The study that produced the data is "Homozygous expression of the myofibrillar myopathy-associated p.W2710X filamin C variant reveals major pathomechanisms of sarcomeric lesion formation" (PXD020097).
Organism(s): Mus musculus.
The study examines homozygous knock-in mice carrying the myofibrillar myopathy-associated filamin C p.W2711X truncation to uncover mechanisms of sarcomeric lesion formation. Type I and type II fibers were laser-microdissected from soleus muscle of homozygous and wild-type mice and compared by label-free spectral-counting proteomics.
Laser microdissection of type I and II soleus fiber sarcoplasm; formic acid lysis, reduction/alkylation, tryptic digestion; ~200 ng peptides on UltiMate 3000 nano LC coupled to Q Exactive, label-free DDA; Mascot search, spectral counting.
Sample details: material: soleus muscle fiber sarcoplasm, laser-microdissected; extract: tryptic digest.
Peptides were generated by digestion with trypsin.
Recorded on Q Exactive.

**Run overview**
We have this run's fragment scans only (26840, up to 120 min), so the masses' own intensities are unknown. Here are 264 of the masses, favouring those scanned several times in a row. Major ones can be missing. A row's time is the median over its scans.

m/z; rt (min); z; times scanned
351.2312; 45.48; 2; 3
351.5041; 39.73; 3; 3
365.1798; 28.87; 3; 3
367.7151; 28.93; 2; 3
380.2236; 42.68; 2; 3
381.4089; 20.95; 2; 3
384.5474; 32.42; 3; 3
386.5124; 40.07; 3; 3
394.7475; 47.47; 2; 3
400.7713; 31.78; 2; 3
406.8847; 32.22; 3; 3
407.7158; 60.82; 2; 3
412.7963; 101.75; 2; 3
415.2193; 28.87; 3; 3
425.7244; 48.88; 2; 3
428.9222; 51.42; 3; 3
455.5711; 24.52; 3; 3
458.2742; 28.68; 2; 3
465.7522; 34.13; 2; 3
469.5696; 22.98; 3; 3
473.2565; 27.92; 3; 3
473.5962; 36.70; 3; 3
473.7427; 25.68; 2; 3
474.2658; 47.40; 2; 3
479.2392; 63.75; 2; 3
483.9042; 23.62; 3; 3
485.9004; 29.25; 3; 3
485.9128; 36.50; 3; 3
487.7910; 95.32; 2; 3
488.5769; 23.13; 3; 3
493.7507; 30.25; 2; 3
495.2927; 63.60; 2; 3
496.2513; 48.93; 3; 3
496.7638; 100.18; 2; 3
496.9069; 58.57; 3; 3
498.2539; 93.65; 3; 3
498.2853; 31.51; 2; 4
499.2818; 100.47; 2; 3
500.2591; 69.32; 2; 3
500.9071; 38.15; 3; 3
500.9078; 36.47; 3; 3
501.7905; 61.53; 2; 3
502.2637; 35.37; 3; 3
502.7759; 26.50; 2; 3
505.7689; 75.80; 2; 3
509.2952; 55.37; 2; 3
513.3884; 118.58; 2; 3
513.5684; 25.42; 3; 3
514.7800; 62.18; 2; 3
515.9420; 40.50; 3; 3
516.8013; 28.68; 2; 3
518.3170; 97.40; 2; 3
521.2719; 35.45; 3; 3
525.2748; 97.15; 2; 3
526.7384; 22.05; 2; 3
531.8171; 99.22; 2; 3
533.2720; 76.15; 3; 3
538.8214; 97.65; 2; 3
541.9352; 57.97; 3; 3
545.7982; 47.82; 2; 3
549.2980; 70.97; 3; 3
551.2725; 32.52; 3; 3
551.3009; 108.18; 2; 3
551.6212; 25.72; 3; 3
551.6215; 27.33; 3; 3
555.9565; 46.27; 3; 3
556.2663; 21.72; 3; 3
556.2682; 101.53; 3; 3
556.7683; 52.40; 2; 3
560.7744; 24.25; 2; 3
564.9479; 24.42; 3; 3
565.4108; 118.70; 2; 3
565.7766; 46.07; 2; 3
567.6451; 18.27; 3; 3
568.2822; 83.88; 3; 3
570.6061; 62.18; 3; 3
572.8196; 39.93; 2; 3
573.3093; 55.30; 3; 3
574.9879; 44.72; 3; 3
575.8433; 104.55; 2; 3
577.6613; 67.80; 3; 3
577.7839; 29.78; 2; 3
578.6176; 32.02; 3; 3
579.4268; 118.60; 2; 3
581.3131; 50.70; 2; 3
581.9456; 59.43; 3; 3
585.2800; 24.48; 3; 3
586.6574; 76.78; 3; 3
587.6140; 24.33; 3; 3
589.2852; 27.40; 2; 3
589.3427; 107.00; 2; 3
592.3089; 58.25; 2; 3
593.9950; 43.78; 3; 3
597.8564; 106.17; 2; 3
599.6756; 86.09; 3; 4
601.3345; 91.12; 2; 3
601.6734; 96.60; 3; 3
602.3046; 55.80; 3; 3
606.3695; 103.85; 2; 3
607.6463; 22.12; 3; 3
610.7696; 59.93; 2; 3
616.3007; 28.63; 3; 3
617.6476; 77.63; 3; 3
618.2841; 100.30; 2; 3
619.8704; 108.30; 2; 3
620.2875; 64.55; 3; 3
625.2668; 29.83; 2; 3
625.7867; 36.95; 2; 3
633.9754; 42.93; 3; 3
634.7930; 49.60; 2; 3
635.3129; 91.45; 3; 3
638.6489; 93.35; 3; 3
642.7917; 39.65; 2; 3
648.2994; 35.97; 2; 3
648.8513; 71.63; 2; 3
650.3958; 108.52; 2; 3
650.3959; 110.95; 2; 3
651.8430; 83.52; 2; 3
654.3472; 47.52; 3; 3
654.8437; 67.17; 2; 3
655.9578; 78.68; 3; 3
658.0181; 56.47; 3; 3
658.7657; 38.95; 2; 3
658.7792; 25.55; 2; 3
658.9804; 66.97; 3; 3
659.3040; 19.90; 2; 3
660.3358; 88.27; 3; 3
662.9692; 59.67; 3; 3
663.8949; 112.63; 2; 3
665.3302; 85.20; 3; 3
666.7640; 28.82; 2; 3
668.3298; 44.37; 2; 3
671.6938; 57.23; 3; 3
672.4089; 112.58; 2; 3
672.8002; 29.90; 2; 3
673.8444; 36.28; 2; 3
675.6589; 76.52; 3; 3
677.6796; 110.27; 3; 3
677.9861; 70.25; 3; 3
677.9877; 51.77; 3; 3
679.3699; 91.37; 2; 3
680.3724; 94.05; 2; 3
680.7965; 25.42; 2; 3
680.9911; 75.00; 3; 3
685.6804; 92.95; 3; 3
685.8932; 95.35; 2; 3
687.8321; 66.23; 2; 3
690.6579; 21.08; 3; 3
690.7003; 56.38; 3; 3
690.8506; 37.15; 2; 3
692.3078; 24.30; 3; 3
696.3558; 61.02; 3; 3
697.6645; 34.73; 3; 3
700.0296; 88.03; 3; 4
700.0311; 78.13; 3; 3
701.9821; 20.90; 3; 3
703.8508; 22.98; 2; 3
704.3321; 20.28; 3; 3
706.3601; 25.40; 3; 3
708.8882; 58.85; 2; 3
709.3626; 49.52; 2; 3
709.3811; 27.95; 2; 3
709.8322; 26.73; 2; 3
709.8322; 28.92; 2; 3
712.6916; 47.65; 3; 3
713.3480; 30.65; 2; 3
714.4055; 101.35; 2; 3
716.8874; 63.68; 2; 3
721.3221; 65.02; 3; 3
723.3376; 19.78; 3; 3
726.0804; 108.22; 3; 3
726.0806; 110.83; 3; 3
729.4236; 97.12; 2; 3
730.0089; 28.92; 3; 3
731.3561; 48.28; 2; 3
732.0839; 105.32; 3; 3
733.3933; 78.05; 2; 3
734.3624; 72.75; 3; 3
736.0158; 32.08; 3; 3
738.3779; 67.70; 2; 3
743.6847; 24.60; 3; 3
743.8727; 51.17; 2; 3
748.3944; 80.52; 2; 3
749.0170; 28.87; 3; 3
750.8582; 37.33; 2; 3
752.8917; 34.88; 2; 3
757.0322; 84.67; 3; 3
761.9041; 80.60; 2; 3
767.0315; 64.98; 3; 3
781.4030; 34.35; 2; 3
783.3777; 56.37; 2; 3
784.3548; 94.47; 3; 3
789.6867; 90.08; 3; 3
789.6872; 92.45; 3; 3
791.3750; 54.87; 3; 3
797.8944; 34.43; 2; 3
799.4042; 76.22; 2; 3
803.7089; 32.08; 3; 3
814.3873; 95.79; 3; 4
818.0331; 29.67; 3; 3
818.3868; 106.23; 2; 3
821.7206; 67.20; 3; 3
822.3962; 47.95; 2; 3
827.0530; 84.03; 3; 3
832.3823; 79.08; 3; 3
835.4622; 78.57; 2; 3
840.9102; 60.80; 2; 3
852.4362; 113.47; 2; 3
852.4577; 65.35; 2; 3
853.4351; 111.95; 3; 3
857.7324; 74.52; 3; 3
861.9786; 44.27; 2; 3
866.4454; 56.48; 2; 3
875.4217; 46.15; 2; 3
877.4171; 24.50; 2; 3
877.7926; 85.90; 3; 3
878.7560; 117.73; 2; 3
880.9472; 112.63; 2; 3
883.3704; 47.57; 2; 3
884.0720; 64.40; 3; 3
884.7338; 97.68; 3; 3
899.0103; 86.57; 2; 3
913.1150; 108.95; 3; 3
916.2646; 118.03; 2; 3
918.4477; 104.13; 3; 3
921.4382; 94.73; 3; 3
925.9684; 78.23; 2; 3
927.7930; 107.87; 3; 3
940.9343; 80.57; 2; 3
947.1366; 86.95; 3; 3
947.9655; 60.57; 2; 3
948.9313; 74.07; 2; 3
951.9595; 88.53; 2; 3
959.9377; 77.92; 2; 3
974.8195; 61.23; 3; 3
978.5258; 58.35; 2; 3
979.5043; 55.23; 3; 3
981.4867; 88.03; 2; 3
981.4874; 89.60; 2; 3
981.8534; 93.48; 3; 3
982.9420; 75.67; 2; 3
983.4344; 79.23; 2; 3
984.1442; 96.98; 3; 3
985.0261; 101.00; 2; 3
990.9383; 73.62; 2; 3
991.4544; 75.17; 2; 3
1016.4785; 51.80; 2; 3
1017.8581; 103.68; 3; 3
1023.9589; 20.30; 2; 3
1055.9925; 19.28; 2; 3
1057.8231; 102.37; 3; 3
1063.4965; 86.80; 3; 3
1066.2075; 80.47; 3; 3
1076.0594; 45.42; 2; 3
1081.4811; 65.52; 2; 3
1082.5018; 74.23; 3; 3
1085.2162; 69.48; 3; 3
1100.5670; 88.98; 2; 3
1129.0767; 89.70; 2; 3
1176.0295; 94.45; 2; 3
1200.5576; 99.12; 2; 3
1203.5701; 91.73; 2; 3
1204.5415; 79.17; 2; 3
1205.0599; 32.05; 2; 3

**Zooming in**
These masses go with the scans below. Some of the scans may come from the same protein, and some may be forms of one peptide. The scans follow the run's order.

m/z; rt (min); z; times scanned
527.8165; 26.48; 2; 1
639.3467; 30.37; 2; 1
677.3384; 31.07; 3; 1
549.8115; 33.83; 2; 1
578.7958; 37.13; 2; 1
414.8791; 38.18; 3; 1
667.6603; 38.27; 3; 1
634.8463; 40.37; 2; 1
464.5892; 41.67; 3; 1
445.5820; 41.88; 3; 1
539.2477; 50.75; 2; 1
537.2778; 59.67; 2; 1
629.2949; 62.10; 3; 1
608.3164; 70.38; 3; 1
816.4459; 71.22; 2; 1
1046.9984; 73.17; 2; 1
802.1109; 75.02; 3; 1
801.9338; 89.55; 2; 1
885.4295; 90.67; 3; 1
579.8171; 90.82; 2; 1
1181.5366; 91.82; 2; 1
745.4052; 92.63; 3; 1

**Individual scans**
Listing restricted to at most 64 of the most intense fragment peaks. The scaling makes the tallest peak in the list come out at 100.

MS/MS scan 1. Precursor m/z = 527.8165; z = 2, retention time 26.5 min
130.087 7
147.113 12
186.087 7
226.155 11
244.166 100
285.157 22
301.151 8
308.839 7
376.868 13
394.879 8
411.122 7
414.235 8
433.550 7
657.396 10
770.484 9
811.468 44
Ranked matches:
- VGQLLK[Carbamidomethyl]DPK (45%)
- VGQLLKD[Carbamidomethyl]PK (30%)
Peak identities (top candidate): y1-NH3 = 130.087 | y1 = 147.113 | GQ internal = 186.087 | y2-H2O = 226.155 | y2 = 244.166 | b3 = 285.157 | K[Carbamidomethyl]D internal = 301.151 | LK[Carbamidomethyl]D internal = 414.235 | y5 = 657.396 | y6 = 770.484 | b7 = 811.468

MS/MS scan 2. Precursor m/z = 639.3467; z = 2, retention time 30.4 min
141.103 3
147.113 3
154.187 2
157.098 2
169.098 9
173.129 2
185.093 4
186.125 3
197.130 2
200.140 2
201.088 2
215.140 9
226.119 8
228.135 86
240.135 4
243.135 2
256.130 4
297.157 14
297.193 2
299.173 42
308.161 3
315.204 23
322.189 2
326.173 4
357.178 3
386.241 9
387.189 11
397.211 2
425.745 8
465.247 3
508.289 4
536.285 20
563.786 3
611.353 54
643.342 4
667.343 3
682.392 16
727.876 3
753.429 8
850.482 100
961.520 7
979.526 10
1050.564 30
Ranked matches:
- AK[Formyl]AEPAAPQAPAK (90%)
Peak identities: PA-CO internal = 141.103 | y1 = 147.113 | PA internal = 169.098 | a2 = 200.140 | AE internal = 201.088 | PQ internal = 226.119 | b2 = 228.135 | PAA internal = 240.135 | APQ internal = 297.157 | y3-H2O = 297.193 | b3 = 299.173 | y3 = 315.204 | K[Formyl]AE internal = 357.178 | y4 = 386.241 | y9 2+ = 425.745 | PAAPQ internal = 465.247 | PAAPQA internal = 536.285 | y6 = 611.353 | b7 = 667.343 | y7 = 682.392 | y8 = 753.429 | y9 = 850.482 | y10-H2O = 961.520 | y10 = 979.526 | y11 = 1050.564

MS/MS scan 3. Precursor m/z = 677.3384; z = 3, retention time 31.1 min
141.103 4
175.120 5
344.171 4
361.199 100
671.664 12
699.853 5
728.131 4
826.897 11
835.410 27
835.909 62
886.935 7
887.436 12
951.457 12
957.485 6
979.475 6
Ranked matches:
- KEDTEK[Carbamidomethyl]ERPVEVGDWR (10%)
- KEDTE[Carbamidomethyl]KERPVEVGDWR (10%)
- KEDTEKE[Carbamidomethyl]RPVEVGDWR (10%)
- KED[Carbamidomethyl]TEKERPVEVGDWR (5%)
Peak identities (top candidate): y1 = 175.120 | y2-NH3 = 344.171 | y2 = 361.199 | parent-NH3 3+ = 671.664 | b11 2+ = 699.853 | b14-NH3 2+ = 826.897 | b14 2+ = 835.410 | y14 2+ = 886.935 | y14 2+ isotope = 887.436 | y15 2+ = 951.457 | y8 = 957.485

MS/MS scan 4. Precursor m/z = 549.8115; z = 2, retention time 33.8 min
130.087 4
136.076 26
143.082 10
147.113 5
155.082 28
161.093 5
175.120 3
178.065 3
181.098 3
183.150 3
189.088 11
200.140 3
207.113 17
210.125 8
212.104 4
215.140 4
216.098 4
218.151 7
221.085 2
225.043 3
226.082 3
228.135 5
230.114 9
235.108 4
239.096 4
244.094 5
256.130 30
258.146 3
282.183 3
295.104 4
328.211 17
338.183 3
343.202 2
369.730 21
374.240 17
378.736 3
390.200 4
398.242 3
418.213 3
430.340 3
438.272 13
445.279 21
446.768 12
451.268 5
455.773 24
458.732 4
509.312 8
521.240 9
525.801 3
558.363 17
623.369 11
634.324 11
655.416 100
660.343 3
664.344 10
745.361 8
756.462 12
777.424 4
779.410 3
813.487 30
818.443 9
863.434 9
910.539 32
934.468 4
Ranked matches:
- STPGTPLAK[Formyl]AK (90%)
Peak identities: y1-NH3 = 130.087 | y1 = 147.113 | PG internal = 155.082 | a2 = 161.093 | b2 = 189.088 | y2-H2O = 200.140 | y2 = 218.151 | AK[Formyl] internal = 228.135 | TPG internal = 256.130 | a3 = 258.146 | PLA internal = 282.183 | y6 2+ = 328.211 | y7-H2O 2+ = 369.730 | y3 = 374.240 | y7 2+ = 378.736 | y8-H2O 2+ = 398.242 | PLAK[Formyl] internal = 438.272 | y4 = 445.279 | y9-H2O 2+ = 446.768 | y9 2+ = 455.773 | PLAK[Formyl]A internal = 509.312 | y5 = 558.363 | y6 = 655.416 | y7 = 756.462 | y8 = 813.487 | y9 = 910.539

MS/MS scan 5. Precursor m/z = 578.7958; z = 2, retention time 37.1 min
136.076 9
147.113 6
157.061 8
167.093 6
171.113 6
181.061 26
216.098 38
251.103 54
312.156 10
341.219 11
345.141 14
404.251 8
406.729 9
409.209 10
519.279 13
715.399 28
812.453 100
Ranked matches:
- SQEPPVD[Carbamidomethyl]LSK (40%)
- SQEPPVDLSK[Carbamidomethyl] (5%)
Peak identities (top candidate): y1 = 147.113 | b2 = 216.098 | b3 = 345.141 | y7 2+ = 406.729 | y4 = 519.279 | y6 = 715.399 | y7 = 812.453

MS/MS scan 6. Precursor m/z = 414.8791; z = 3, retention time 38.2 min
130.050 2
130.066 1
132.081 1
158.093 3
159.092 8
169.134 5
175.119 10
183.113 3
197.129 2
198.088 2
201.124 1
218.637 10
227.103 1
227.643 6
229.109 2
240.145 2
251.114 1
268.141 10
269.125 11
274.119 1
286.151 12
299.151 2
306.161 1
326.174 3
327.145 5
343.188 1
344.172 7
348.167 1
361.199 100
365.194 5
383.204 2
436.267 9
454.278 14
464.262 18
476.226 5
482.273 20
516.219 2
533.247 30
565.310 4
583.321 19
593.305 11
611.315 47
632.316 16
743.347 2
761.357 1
Ranked matches:
- ERPVEVGDWR (99%)
Peak identities: y1-NH3 = 158.093 | immonium W = 159.092 | PV-CO internal = 169.134 | y1 = 175.119 | PV internal = 197.129 | b2-H2O = 268.141 | b2-NH3 = 269.125 | b2 = 286.151 | b5 2+ = 306.161 | PVE internal = 326.174 | y2-H2O = 343.188 | y2-NH3 = 344.172 | y2 = 361.199 | b3-H2O = 365.194 | b3 = 383.204 | a4 = 454.278 | b4-H2O = 464.262 | y3 = 476.226 | b4 = 482.273 | y4-NH3 = 516.219 | y4 = 533.247 | a5 = 583.321 | b5-H2O = 593.305 | b5 = 611.315 | y5 = 632.316 | y6-H2O = 743.347 | y6 = 761.357

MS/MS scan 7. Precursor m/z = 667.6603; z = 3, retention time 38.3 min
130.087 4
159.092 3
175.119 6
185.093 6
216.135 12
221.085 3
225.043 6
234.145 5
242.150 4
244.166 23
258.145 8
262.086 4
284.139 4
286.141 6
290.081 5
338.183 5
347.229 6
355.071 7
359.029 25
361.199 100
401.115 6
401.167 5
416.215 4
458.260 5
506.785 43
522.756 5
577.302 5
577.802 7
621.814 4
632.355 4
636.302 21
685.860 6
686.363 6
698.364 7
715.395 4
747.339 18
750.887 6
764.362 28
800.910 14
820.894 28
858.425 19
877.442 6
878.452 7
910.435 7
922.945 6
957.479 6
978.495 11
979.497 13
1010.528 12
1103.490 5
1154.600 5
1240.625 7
Against scan 6, the neutral mass is about 758.34 Da heavier. Shared peaks include that scan's y1 and y2. Shifted by that mass: that scan's b4 to 1240.625 (b10 here).
Ranked matches:
- K[Formyl]EDTEKERPVEVGDWR (85%)
Peak identities: immonium W = 159.092 | y1 = 175.119 | a2 = 258.145 | b2 = 286.141 | y2 = 361.199 | b3 = 401.167 | b8 2+ = 522.756 | y10 2+ = 621.814 | y11 2+ = 685.860 | y11 2+ isotope = 686.363 | y13 2+ = 800.910 | b14 2+ = 820.894 | y14 2+ = 858.425 | y15 2+ = 922.945 | y8 = 957.479 | b10 = 1240.625

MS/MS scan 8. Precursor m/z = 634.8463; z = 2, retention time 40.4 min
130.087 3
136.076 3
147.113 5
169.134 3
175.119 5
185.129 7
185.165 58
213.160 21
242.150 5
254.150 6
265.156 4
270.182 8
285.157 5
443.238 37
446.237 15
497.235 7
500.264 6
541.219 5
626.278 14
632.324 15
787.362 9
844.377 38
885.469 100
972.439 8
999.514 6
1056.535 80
Ranked matches:
- VLGNPK[Formyl]NEELK (90%)
Peak identities: y1-NH3 = 130.087 | y1 = 147.113 | a2 = 185.165 | b2 = 213.160 | PK[Formyl] internal = 254.150 | b3 = 270.182 | LGN internal = 285.157 | y7 2+ = 443.238 | PK[Formyl]NE internal = 497.235 | y8 2+ = 500.264 | PK[Formyl]NEE internal = 626.278 | y5 = 632.324 | y7 = 885.469 | y8 = 999.514 | y9 = 1056.535

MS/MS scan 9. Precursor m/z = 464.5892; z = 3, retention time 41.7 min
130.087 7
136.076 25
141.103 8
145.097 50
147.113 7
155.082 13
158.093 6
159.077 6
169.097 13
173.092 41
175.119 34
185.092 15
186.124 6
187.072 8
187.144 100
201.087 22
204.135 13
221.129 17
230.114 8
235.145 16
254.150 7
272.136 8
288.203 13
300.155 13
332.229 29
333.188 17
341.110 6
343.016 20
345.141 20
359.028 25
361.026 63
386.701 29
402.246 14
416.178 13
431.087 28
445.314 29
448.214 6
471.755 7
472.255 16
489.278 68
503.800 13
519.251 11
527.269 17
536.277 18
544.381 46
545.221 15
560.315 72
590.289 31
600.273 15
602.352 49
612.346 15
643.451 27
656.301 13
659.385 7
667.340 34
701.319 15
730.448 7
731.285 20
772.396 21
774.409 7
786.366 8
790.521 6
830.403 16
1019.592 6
Ranked matches:
- TAAENDFVVLK[Carbamidomethyl]K (65%)
- TAAENDFVVLKK[Carbamidomethyl] (5%)
Peak identities (top candidate): y1-NH3 = 130.087 | a2 = 145.097 | y1 = 147.113 | b2-H2O = 155.082 | b2 = 173.092 | y2 = 332.229 | y3 = 445.314 | y4 = 544.381 | y5 = 643.451 | y6 = 790.521 | y8 = 1019.592

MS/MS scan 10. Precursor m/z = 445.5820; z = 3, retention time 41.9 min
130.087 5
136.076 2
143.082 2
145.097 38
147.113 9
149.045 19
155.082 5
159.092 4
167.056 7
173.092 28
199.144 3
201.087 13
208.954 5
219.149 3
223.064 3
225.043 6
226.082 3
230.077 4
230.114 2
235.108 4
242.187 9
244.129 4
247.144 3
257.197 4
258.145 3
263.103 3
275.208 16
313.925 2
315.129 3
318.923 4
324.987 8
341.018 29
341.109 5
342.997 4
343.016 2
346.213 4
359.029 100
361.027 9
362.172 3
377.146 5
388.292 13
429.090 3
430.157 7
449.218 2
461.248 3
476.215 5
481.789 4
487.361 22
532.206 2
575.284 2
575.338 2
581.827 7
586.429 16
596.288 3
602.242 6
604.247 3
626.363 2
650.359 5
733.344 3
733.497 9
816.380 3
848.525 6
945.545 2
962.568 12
Ranked matches:
- TAAENDFVVLKK (99%)
Peak identities: y1-NH3 = 130.087 | a2 = 145.097 | y1 = 147.113 | b2-H2O = 155.082 | b2 = 173.092 | b3 = 244.129 | y2-H2O = 257.197 | y2 = 275.208 | AEN internal = 315.129 | FVV internal = 346.213 | DFV internal = 362.172 | NDF internal = 377.146 | y3 = 388.292 | AEND internal = 430.157 | NDFV internal = 476.215 | y8 2+ = 481.789 | y4 = 487.361 | y10 2+ = 581.827 | y5 = 586.429 | b6 = 602.242 | y6 = 733.497 | y7 = 848.525 | y8-NH3 = 945.545 | y8 = 962.568

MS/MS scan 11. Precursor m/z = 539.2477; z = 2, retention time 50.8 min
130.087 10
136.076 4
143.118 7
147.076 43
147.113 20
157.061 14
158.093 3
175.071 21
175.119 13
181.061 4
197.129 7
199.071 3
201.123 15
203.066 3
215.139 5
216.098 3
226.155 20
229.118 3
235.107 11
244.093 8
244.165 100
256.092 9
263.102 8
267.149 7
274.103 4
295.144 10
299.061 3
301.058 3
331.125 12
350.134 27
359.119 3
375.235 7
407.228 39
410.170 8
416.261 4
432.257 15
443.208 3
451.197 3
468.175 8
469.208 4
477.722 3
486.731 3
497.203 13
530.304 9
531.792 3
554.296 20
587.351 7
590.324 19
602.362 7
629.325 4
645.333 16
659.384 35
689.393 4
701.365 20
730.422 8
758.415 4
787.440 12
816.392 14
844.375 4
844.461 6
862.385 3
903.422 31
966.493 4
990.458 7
Ranked matches:
- SSSDFFYPK (99%)
Peak identities: y1-NH3 = 130.087 | immonium Y = 136.076 | a2 = 147.076 | y1 = 147.113 | b2-H2O = 157.061 | b2 = 175.071 | SD internal = 203.066 | y2-H2O = 226.155 | DF-CO internal = 235.107 | b3-H2O = 244.093 | y2 = 244.165 | DF internal = 263.102 | FF-CO internal = 267.149 | FF internal = 295.144 | SDF internal = 350.134 | b4-H2O = 359.119 | y3 = 407.228 | DFF internal = 410.170 | y7-H2O 2+ = 443.208 | y8-H2O 2+ = 486.731 | SDFF internal = 497.203 | y4 = 554.296 | y5 = 701.365 | y6 = 816.392 | y7 = 903.422 | y8 = 990.458

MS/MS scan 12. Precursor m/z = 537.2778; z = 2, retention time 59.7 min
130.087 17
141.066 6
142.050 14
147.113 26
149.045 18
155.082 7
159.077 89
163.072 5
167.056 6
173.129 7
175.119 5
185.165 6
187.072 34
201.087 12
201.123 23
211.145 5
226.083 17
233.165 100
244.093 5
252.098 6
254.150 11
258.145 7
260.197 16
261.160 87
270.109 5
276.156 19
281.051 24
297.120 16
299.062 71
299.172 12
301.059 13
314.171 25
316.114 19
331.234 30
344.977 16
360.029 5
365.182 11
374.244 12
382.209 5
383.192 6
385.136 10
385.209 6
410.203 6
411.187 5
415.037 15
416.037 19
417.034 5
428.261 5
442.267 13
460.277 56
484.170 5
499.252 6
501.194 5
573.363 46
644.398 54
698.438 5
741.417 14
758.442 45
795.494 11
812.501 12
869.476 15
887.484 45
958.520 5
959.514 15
Ranked matches:
- N[Deamidated]AENAIEALK (98%)
Peak identities: y1-NH3 = 130.087 | y1 = 147.113 | a2 = 159.077 | b2 = 187.072 | AE internal = 201.087 | EN-H2O internal = 226.083 | EN internal = 244.093 | y2 = 260.197 | NAI internal = 299.172 | AIE internal = 314.171 | b3 = 316.114 | y3 = 331.234 | AIEA internal = 385.209 | y4-H2O = 442.267 | y4 = 460.277 | b5-NH3 = 484.170 | b5 = 501.194 | y5 = 573.363 | y6 = 644.398 | y7-NH3 = 741.417 | y7 = 758.442 | y8-H2O = 869.476 | y8 = 887.484 | y9 = 958.520

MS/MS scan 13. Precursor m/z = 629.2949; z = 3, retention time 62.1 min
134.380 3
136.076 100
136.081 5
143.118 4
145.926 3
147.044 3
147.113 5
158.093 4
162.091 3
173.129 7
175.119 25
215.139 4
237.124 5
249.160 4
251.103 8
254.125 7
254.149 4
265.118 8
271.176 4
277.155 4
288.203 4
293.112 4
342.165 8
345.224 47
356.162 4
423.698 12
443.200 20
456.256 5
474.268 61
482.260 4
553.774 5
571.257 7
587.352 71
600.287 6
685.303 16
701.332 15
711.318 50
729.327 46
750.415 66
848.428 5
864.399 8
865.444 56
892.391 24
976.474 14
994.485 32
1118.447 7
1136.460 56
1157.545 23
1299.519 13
Ranked matches:
- [Carbamidomethyl]-NRDQGTYEDYLEGLR (65%)
- NRD[Carbamidomethyl]QGTYEDYLEGLR (5%)
Peak identities (top candidate): immonium Y = 136.076 | y1-NH3 = 158.093 | y1 = 175.119 | TY-CO internal = 237.124 | YL-CO internal = 249.160 | TY internal = 265.118 | y2-NH3 = 271.176 | YL internal = 277.155 | y2 = 288.203 | YE internal = 293.112 | y3 = 345.224 | b6-H2O 2+ = 356.162 | b3 = 443.200 | y4-H2O = 456.256 | y4 = 474.268 | b4 = 571.257 | y5 = 587.352 | a6 = 701.332 | b6-H2O = 711.318 | b6 = 729.327 | y6 = 750.415 | a7 = 864.399 | y7 = 865.444 | b7 = 892.391 | y8-H2O = 976.474 | y8 = 994.485 | b9-H2O = 1118.447 | b9 = 1136.460 | y9 = 1157.545 | b10 = 1299.519

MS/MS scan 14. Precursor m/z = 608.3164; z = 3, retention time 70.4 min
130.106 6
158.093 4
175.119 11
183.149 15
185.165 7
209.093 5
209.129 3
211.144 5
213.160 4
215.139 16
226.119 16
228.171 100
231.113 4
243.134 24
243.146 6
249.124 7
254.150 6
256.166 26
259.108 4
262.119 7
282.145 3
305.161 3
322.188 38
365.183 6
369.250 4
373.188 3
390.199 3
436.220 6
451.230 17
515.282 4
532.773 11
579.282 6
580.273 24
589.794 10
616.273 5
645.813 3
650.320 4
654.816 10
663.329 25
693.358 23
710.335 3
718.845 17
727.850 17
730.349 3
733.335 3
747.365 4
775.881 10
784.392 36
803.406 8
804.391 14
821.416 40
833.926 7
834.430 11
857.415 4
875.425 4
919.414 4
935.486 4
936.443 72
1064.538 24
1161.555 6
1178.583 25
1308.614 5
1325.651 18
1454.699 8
Ranked matches:
- [Carbamidomethyl]-VVIEFNKDQLEEFR (85%)
Peak identities: y1-NH3 = 158.093 | y1 = 175.119 | VI-CO internal = 185.165 | VI internal = 213.160 | IE-CO internal = 215.139 | y3 2+ = 226.119 | a2 = 228.171 | IE internal = 243.134 | NK internal = 243.146 | b2 = 256.166 | FN internal = 262.119 | y2-NH3 = 305.161 | y2 = 322.188 | b3 = 369.250 | y3 = 451.230 | y8 2+ = 532.773 | y4 = 580.273 | y9 2+ = 589.794 | y10-NH3 2+ = 654.816 | y10 2+ = 663.329 | y5 = 693.358 | y11-H2O 2+ = 718.845 | y11 2+ = 727.850 | y12-NH3 2+ = 775.881 | y12 2+ = 784.392 | y6-H2O = 803.406 | y6-NH3 = 804.391 | y6 = 821.416 | y13 2+ = 833.926 | y13 2+ isotope = 834.430 | y7-NH3 = 919.414 | y7 = 936.443 | y8 = 1064.538 | y9-NH3 = 1161.555 | y9 = 1178.583 | y10-NH3 = 1308.614 | y10 = 1325.651 | y11 = 1454.699

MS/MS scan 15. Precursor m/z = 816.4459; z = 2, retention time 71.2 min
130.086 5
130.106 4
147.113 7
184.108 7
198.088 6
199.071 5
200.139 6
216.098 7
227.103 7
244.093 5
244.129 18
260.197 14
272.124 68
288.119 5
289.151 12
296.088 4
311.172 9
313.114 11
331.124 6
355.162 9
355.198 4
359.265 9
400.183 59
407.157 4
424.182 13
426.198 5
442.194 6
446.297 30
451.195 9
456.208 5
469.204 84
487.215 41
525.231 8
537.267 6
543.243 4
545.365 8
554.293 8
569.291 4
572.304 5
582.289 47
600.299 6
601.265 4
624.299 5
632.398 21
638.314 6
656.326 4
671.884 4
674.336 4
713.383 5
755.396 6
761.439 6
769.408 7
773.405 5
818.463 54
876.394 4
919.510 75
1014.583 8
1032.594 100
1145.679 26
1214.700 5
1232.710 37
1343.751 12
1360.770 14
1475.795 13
Ranked matches:
- [Carbamidomethyl]-VDQSILTGESVSVIK (90%)
Peak identities: y1-NH3 = 130.086 | y1 = 147.113 | QS-H2O internal = 198.088 | QS internal = 216.098 | DQ internal = 244.093 | a2 = 244.129 | y2 = 260.197 | b2 = 272.124 | TGE internal = 288.119 | DQS-H2O internal = 313.114 | DQS internal = 331.124 | y3 = 359.265 | b3 = 400.183 | y4 = 446.297 | b4-H2O = 469.204 | b4 = 487.215 | y5 = 545.365 | a5 = 572.304 | b5-H2O = 582.289 | b5 = 600.299 | y6 = 632.398 | y13-H2O 2+ = 671.884 | b6 = 713.383 | y7 = 761.439 | y8 = 818.463 | y9 = 919.510 | y10-H2O = 1014.583 | y10 = 1032.594 | y11 = 1145.679 | y12-H2O = 1214.700 | y12 = 1232.710 | y13-NH3 = 1343.751 | y13 = 1360.770 | y14 = 1475.795

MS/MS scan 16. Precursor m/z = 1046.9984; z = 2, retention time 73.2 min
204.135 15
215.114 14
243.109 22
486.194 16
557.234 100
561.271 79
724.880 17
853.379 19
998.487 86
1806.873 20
Ranked matches:
- [Carbamidomethyl]-NAENAIEALKEYEPEMGK (40%)
Peak identities: y2 = 204.135 | a2 = 215.114 | b2 = 243.109 | b4 = 486.194 | b5 = 557.234 | y5 = 561.271 | y7 = 853.379

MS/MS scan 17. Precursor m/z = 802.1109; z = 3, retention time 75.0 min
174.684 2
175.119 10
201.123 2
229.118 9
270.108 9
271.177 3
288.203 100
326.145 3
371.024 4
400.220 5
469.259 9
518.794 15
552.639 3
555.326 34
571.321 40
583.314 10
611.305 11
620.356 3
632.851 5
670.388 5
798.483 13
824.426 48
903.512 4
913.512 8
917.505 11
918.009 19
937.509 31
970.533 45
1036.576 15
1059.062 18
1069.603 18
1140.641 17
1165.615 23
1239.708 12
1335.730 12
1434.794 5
Ranked matches:
- ARDIVPGDIVEVAVGDKVPADIR (50%)
- ARDIVPGDIVEVAVGDKVPADLR (50%)
Peak identities (top candidate): y1 = 175.119 | DI-CO internal = 201.123 | DI internal = 229.118 | PGD internal = 270.108 | y2-NH3 = 271.177 | y2 = 288.203 | b3-NH3 = 326.145 | VGDK internal = 400.220 | b9 2+ = 469.259 | b10 2+ = 518.794 | b5 = 555.326 | y5 = 571.321 | b11 2+ = 583.314 | PGDIVE internal = 611.305 | y12 2+ = 620.356 | b12 2+ = 632.851 | y6 = 670.388 | y7 = 798.483 | b8 = 824.426 | y8 = 913.512 | b18 2+ = 917.505 | b18 2+ isotope = 918.009 | b9 = 937.509 | y9 = 970.533 | b10 = 1036.576 | b21 2+ = 1059.062 | y10 = 1069.603 | y11 = 1140.641 | b11 = 1165.615 | y12 = 1239.708 | b13 = 1335.730 | b14 = 1434.794

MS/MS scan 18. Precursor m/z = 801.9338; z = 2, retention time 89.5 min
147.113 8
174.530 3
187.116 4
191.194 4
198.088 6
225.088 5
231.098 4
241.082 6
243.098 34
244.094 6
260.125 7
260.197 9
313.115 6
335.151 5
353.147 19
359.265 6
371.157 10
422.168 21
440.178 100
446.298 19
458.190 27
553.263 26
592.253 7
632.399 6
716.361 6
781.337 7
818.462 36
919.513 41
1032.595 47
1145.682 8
Against scan 15, this peptide measures about 29.02 Da lighter. The peaks in common include that scan's y2, y3, y4, y6, y8, y9, y10 and y11. Moved by the same mass: scan 15's b2 to 243.098, b3 to 371.157, b4 to 458.190.
Ranked matches:
- [Formyl]-VDQSILTGESVSVIK (85%)
Peak identities: y1 = 147.113 | b2-H2O = 225.088 | b2 = 243.098 | DQ internal = 244.094 | y2 = 260.197 | b3-H2O = 353.147 | y3 = 359.265 | b3 = 371.157 | b4-H2O = 440.178 | y4 = 446.298 | b4 = 458.190 | b5-H2O = 553.263 | y6 = 632.399 | y8 = 818.462 | y9 = 919.513 | y10 = 1032.595 | y11 = 1145.682

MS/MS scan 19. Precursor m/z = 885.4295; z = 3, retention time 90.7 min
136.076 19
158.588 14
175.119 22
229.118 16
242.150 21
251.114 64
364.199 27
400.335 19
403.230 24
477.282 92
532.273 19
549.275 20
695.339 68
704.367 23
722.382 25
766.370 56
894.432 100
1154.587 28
Ranked matches:
- [Acetyl]-AHLLTSGPPPDEQDFIQAYEEVR (99%)
Peak identities: immonium Y = 136.076 | y1 = 175.119 | EV internal = 229.118 | IQ internal = 242.150 | b2 = 251.114 | b3 = 364.199 | y3 = 403.230 | b4 = 477.282 | y4 = 532.273 | y5 = 695.339 | b7-H2O = 704.367 | b7 = 722.382 | y6 = 766.370 | y7 = 894.432 | y9 = 1154.587

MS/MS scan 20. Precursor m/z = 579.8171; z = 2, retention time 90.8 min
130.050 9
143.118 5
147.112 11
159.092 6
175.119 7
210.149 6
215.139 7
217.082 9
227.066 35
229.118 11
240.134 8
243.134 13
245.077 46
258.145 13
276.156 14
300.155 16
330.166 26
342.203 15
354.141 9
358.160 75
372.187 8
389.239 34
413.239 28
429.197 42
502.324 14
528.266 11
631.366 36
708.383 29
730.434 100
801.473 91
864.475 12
Ranked matches:
- [Acetyl]-SVEAWQIKR (99%)
Peak identities: b1 = 130.050 | immonium W = 159.092 | y1 = 175.119 | b2 = 229.118 | VEA internal = 300.155 | a3 = 330.166 | b3 = 358.160 | b4 = 429.197 | y5 = 730.434 | y6 = 801.473

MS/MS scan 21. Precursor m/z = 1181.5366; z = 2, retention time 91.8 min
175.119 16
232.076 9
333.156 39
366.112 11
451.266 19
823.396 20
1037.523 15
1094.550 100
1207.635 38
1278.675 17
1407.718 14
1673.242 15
Ranked matches:
- NAFAC[Carbamidomethyl]FDEEAIGTIQEDYLR (90%)
Peak identities: y1 = 175.119 | AC[Carbamidomethyl] internal = 232.076 | b3 = 333.156 | y3 = 451.266 | y6 = 823.396 | y8 = 1037.523 | y9 = 1094.550 | y10 = 1207.635 | y11 = 1278.675 | y12 = 1407.718

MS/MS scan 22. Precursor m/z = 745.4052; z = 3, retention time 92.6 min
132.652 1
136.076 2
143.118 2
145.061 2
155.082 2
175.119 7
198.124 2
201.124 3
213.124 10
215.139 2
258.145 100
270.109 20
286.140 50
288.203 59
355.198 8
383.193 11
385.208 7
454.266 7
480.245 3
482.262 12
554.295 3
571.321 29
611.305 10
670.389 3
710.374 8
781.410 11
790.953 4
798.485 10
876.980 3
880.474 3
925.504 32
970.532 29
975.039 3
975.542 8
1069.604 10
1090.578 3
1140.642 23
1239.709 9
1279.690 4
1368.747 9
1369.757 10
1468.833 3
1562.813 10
Ranked matches:
- [Carbamidomethyl]-DIVPGDIVEVAVGDKVPADIR (35%)
- [Carbamidomethyl]-DIVPGDIVEVAVGDKVPADLR (35%)
Peak identities (top candidate): a1 = 145.061 | PG internal = 155.082 | y1 = 175.119 | a2 = 258.145 | PGD internal = 270.109 | b2 = 286.140 | y2 = 288.203 | PGDI internal = 383.193 | b3 = 385.208 | a4 = 454.266 | b4 = 482.262 | y5-NH3 = 554.295 | y5 = 571.321 | PGDIVE internal = 611.305 | y6 = 670.389 | y15 2+ = 790.953 | y7 = 798.485 | y17 2+ = 876.980 | y18 2+ = 925.504 | y9 = 970.532 | y19 2+ = 975.039 | y10 = 1069.604 | y11 = 1140.642 | y12 = 1239.709 | y13 = 1368.747 | y13 isotope = 1369.757

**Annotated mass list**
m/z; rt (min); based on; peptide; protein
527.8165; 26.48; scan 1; VGQLLK[Carbamidomethyl]DPK (only a guess); Atp5po, if the peptide is right
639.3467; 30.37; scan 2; AK[Formyl]AEPAAPQAPAK; Myl6b
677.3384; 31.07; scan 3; KEDTEK[Carbamidomethyl]ERPVEVGDWR (only a guess); Tnni1, if the peptide is right
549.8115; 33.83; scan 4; STPGTPLAK[Formyl]AK; Myl6b
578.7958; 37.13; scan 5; SQEPPVD[Carbamidomethyl]LSK (only a guess); Myl6b, if the peptide is right
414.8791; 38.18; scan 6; ERPVEVGDWR; Tnni1
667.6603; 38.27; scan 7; K[Formyl]EDTEKERPVEVGDWR; Tnni1
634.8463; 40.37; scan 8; VLGNPK[Formyl]NEELK; Myl6b
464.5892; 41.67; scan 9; TAAENDFVVLK[Carbamidomethyl]K (uncertain); -
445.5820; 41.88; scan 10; TAAENDFVVLKK; -
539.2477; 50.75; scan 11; SSSDFFYPK; Ablim1
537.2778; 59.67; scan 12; N[Deamidated]AENAIEALK; Atp2a1 (or a close relative)
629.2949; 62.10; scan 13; [Carbamidomethyl]-NRDQGTYEDYLEGLR (uncertain); Myl6b, if the peptide is right
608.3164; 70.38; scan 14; [Carbamidomethyl]-VVIEFNKDQLEEFR; Myl6b
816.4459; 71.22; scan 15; [Carbamidomethyl]-VDQSILTGESVSVIK; Atp2a1 (or a close relative)
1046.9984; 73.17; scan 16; [Carbamidomethyl]-NAENAIEALKEYEPEMGK (only a guess); Atp2a1 (or a close relative), if the peptide is right
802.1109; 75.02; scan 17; ARDIVPGDIVEVAVGDKVPADIR (I or L uncertain); Atp2a1 (or a close relative)
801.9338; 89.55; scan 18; [Formyl]-VDQSILTGESVSVIK; Atp2a1 (or a close relative)
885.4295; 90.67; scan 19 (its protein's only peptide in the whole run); [Acetyl]-AHLLTSGPPPDEQDFIQAYEEVR; Plec (rests on one peptide)
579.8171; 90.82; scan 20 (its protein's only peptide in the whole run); [Acetyl]-SVEAWQIKR; Uncharacterized protein (Q3TEN3) (rests on one peptide)
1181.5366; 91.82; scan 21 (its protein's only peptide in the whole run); NAFAC[Carbamidomethyl]FDEEAIGTIQEDYLR; Myl12a (rests on one peptide)
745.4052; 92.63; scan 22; [Carbamidomethyl]-DIVPGDIVEVAVGDKVPADIR (only a guess); Atp2a1 (or a close relative), if the peptide is right

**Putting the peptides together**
- Scans 2, 4, 8 and 14: 4 peptides of Myosin light chain 6B (Myl6b, Q8CI43). These scans cover residues 24-45, 56-69 and 107-117 of its 207 residues. Scans 5 and 13 may belong here too.
- Scans 6 and 7: 2 peptides of Troponin I, slow skeletal muscle (Tnni1, Q9WUZ5). These scans cover residues 147-162 of its 187 residues. Scan 3 may belong here too.
- Scans 12, 15, 17 and 18: 3 peptides of Sarcoplasmic/endoplasmic reticulum calcium ATPase 1 (Atp2a1, Q8R429). These scans cover residues 111-120, 142-164 and 175-189 of its 994 residues. Each could also come from a close relative. Scans 16 and 22 may belong here too.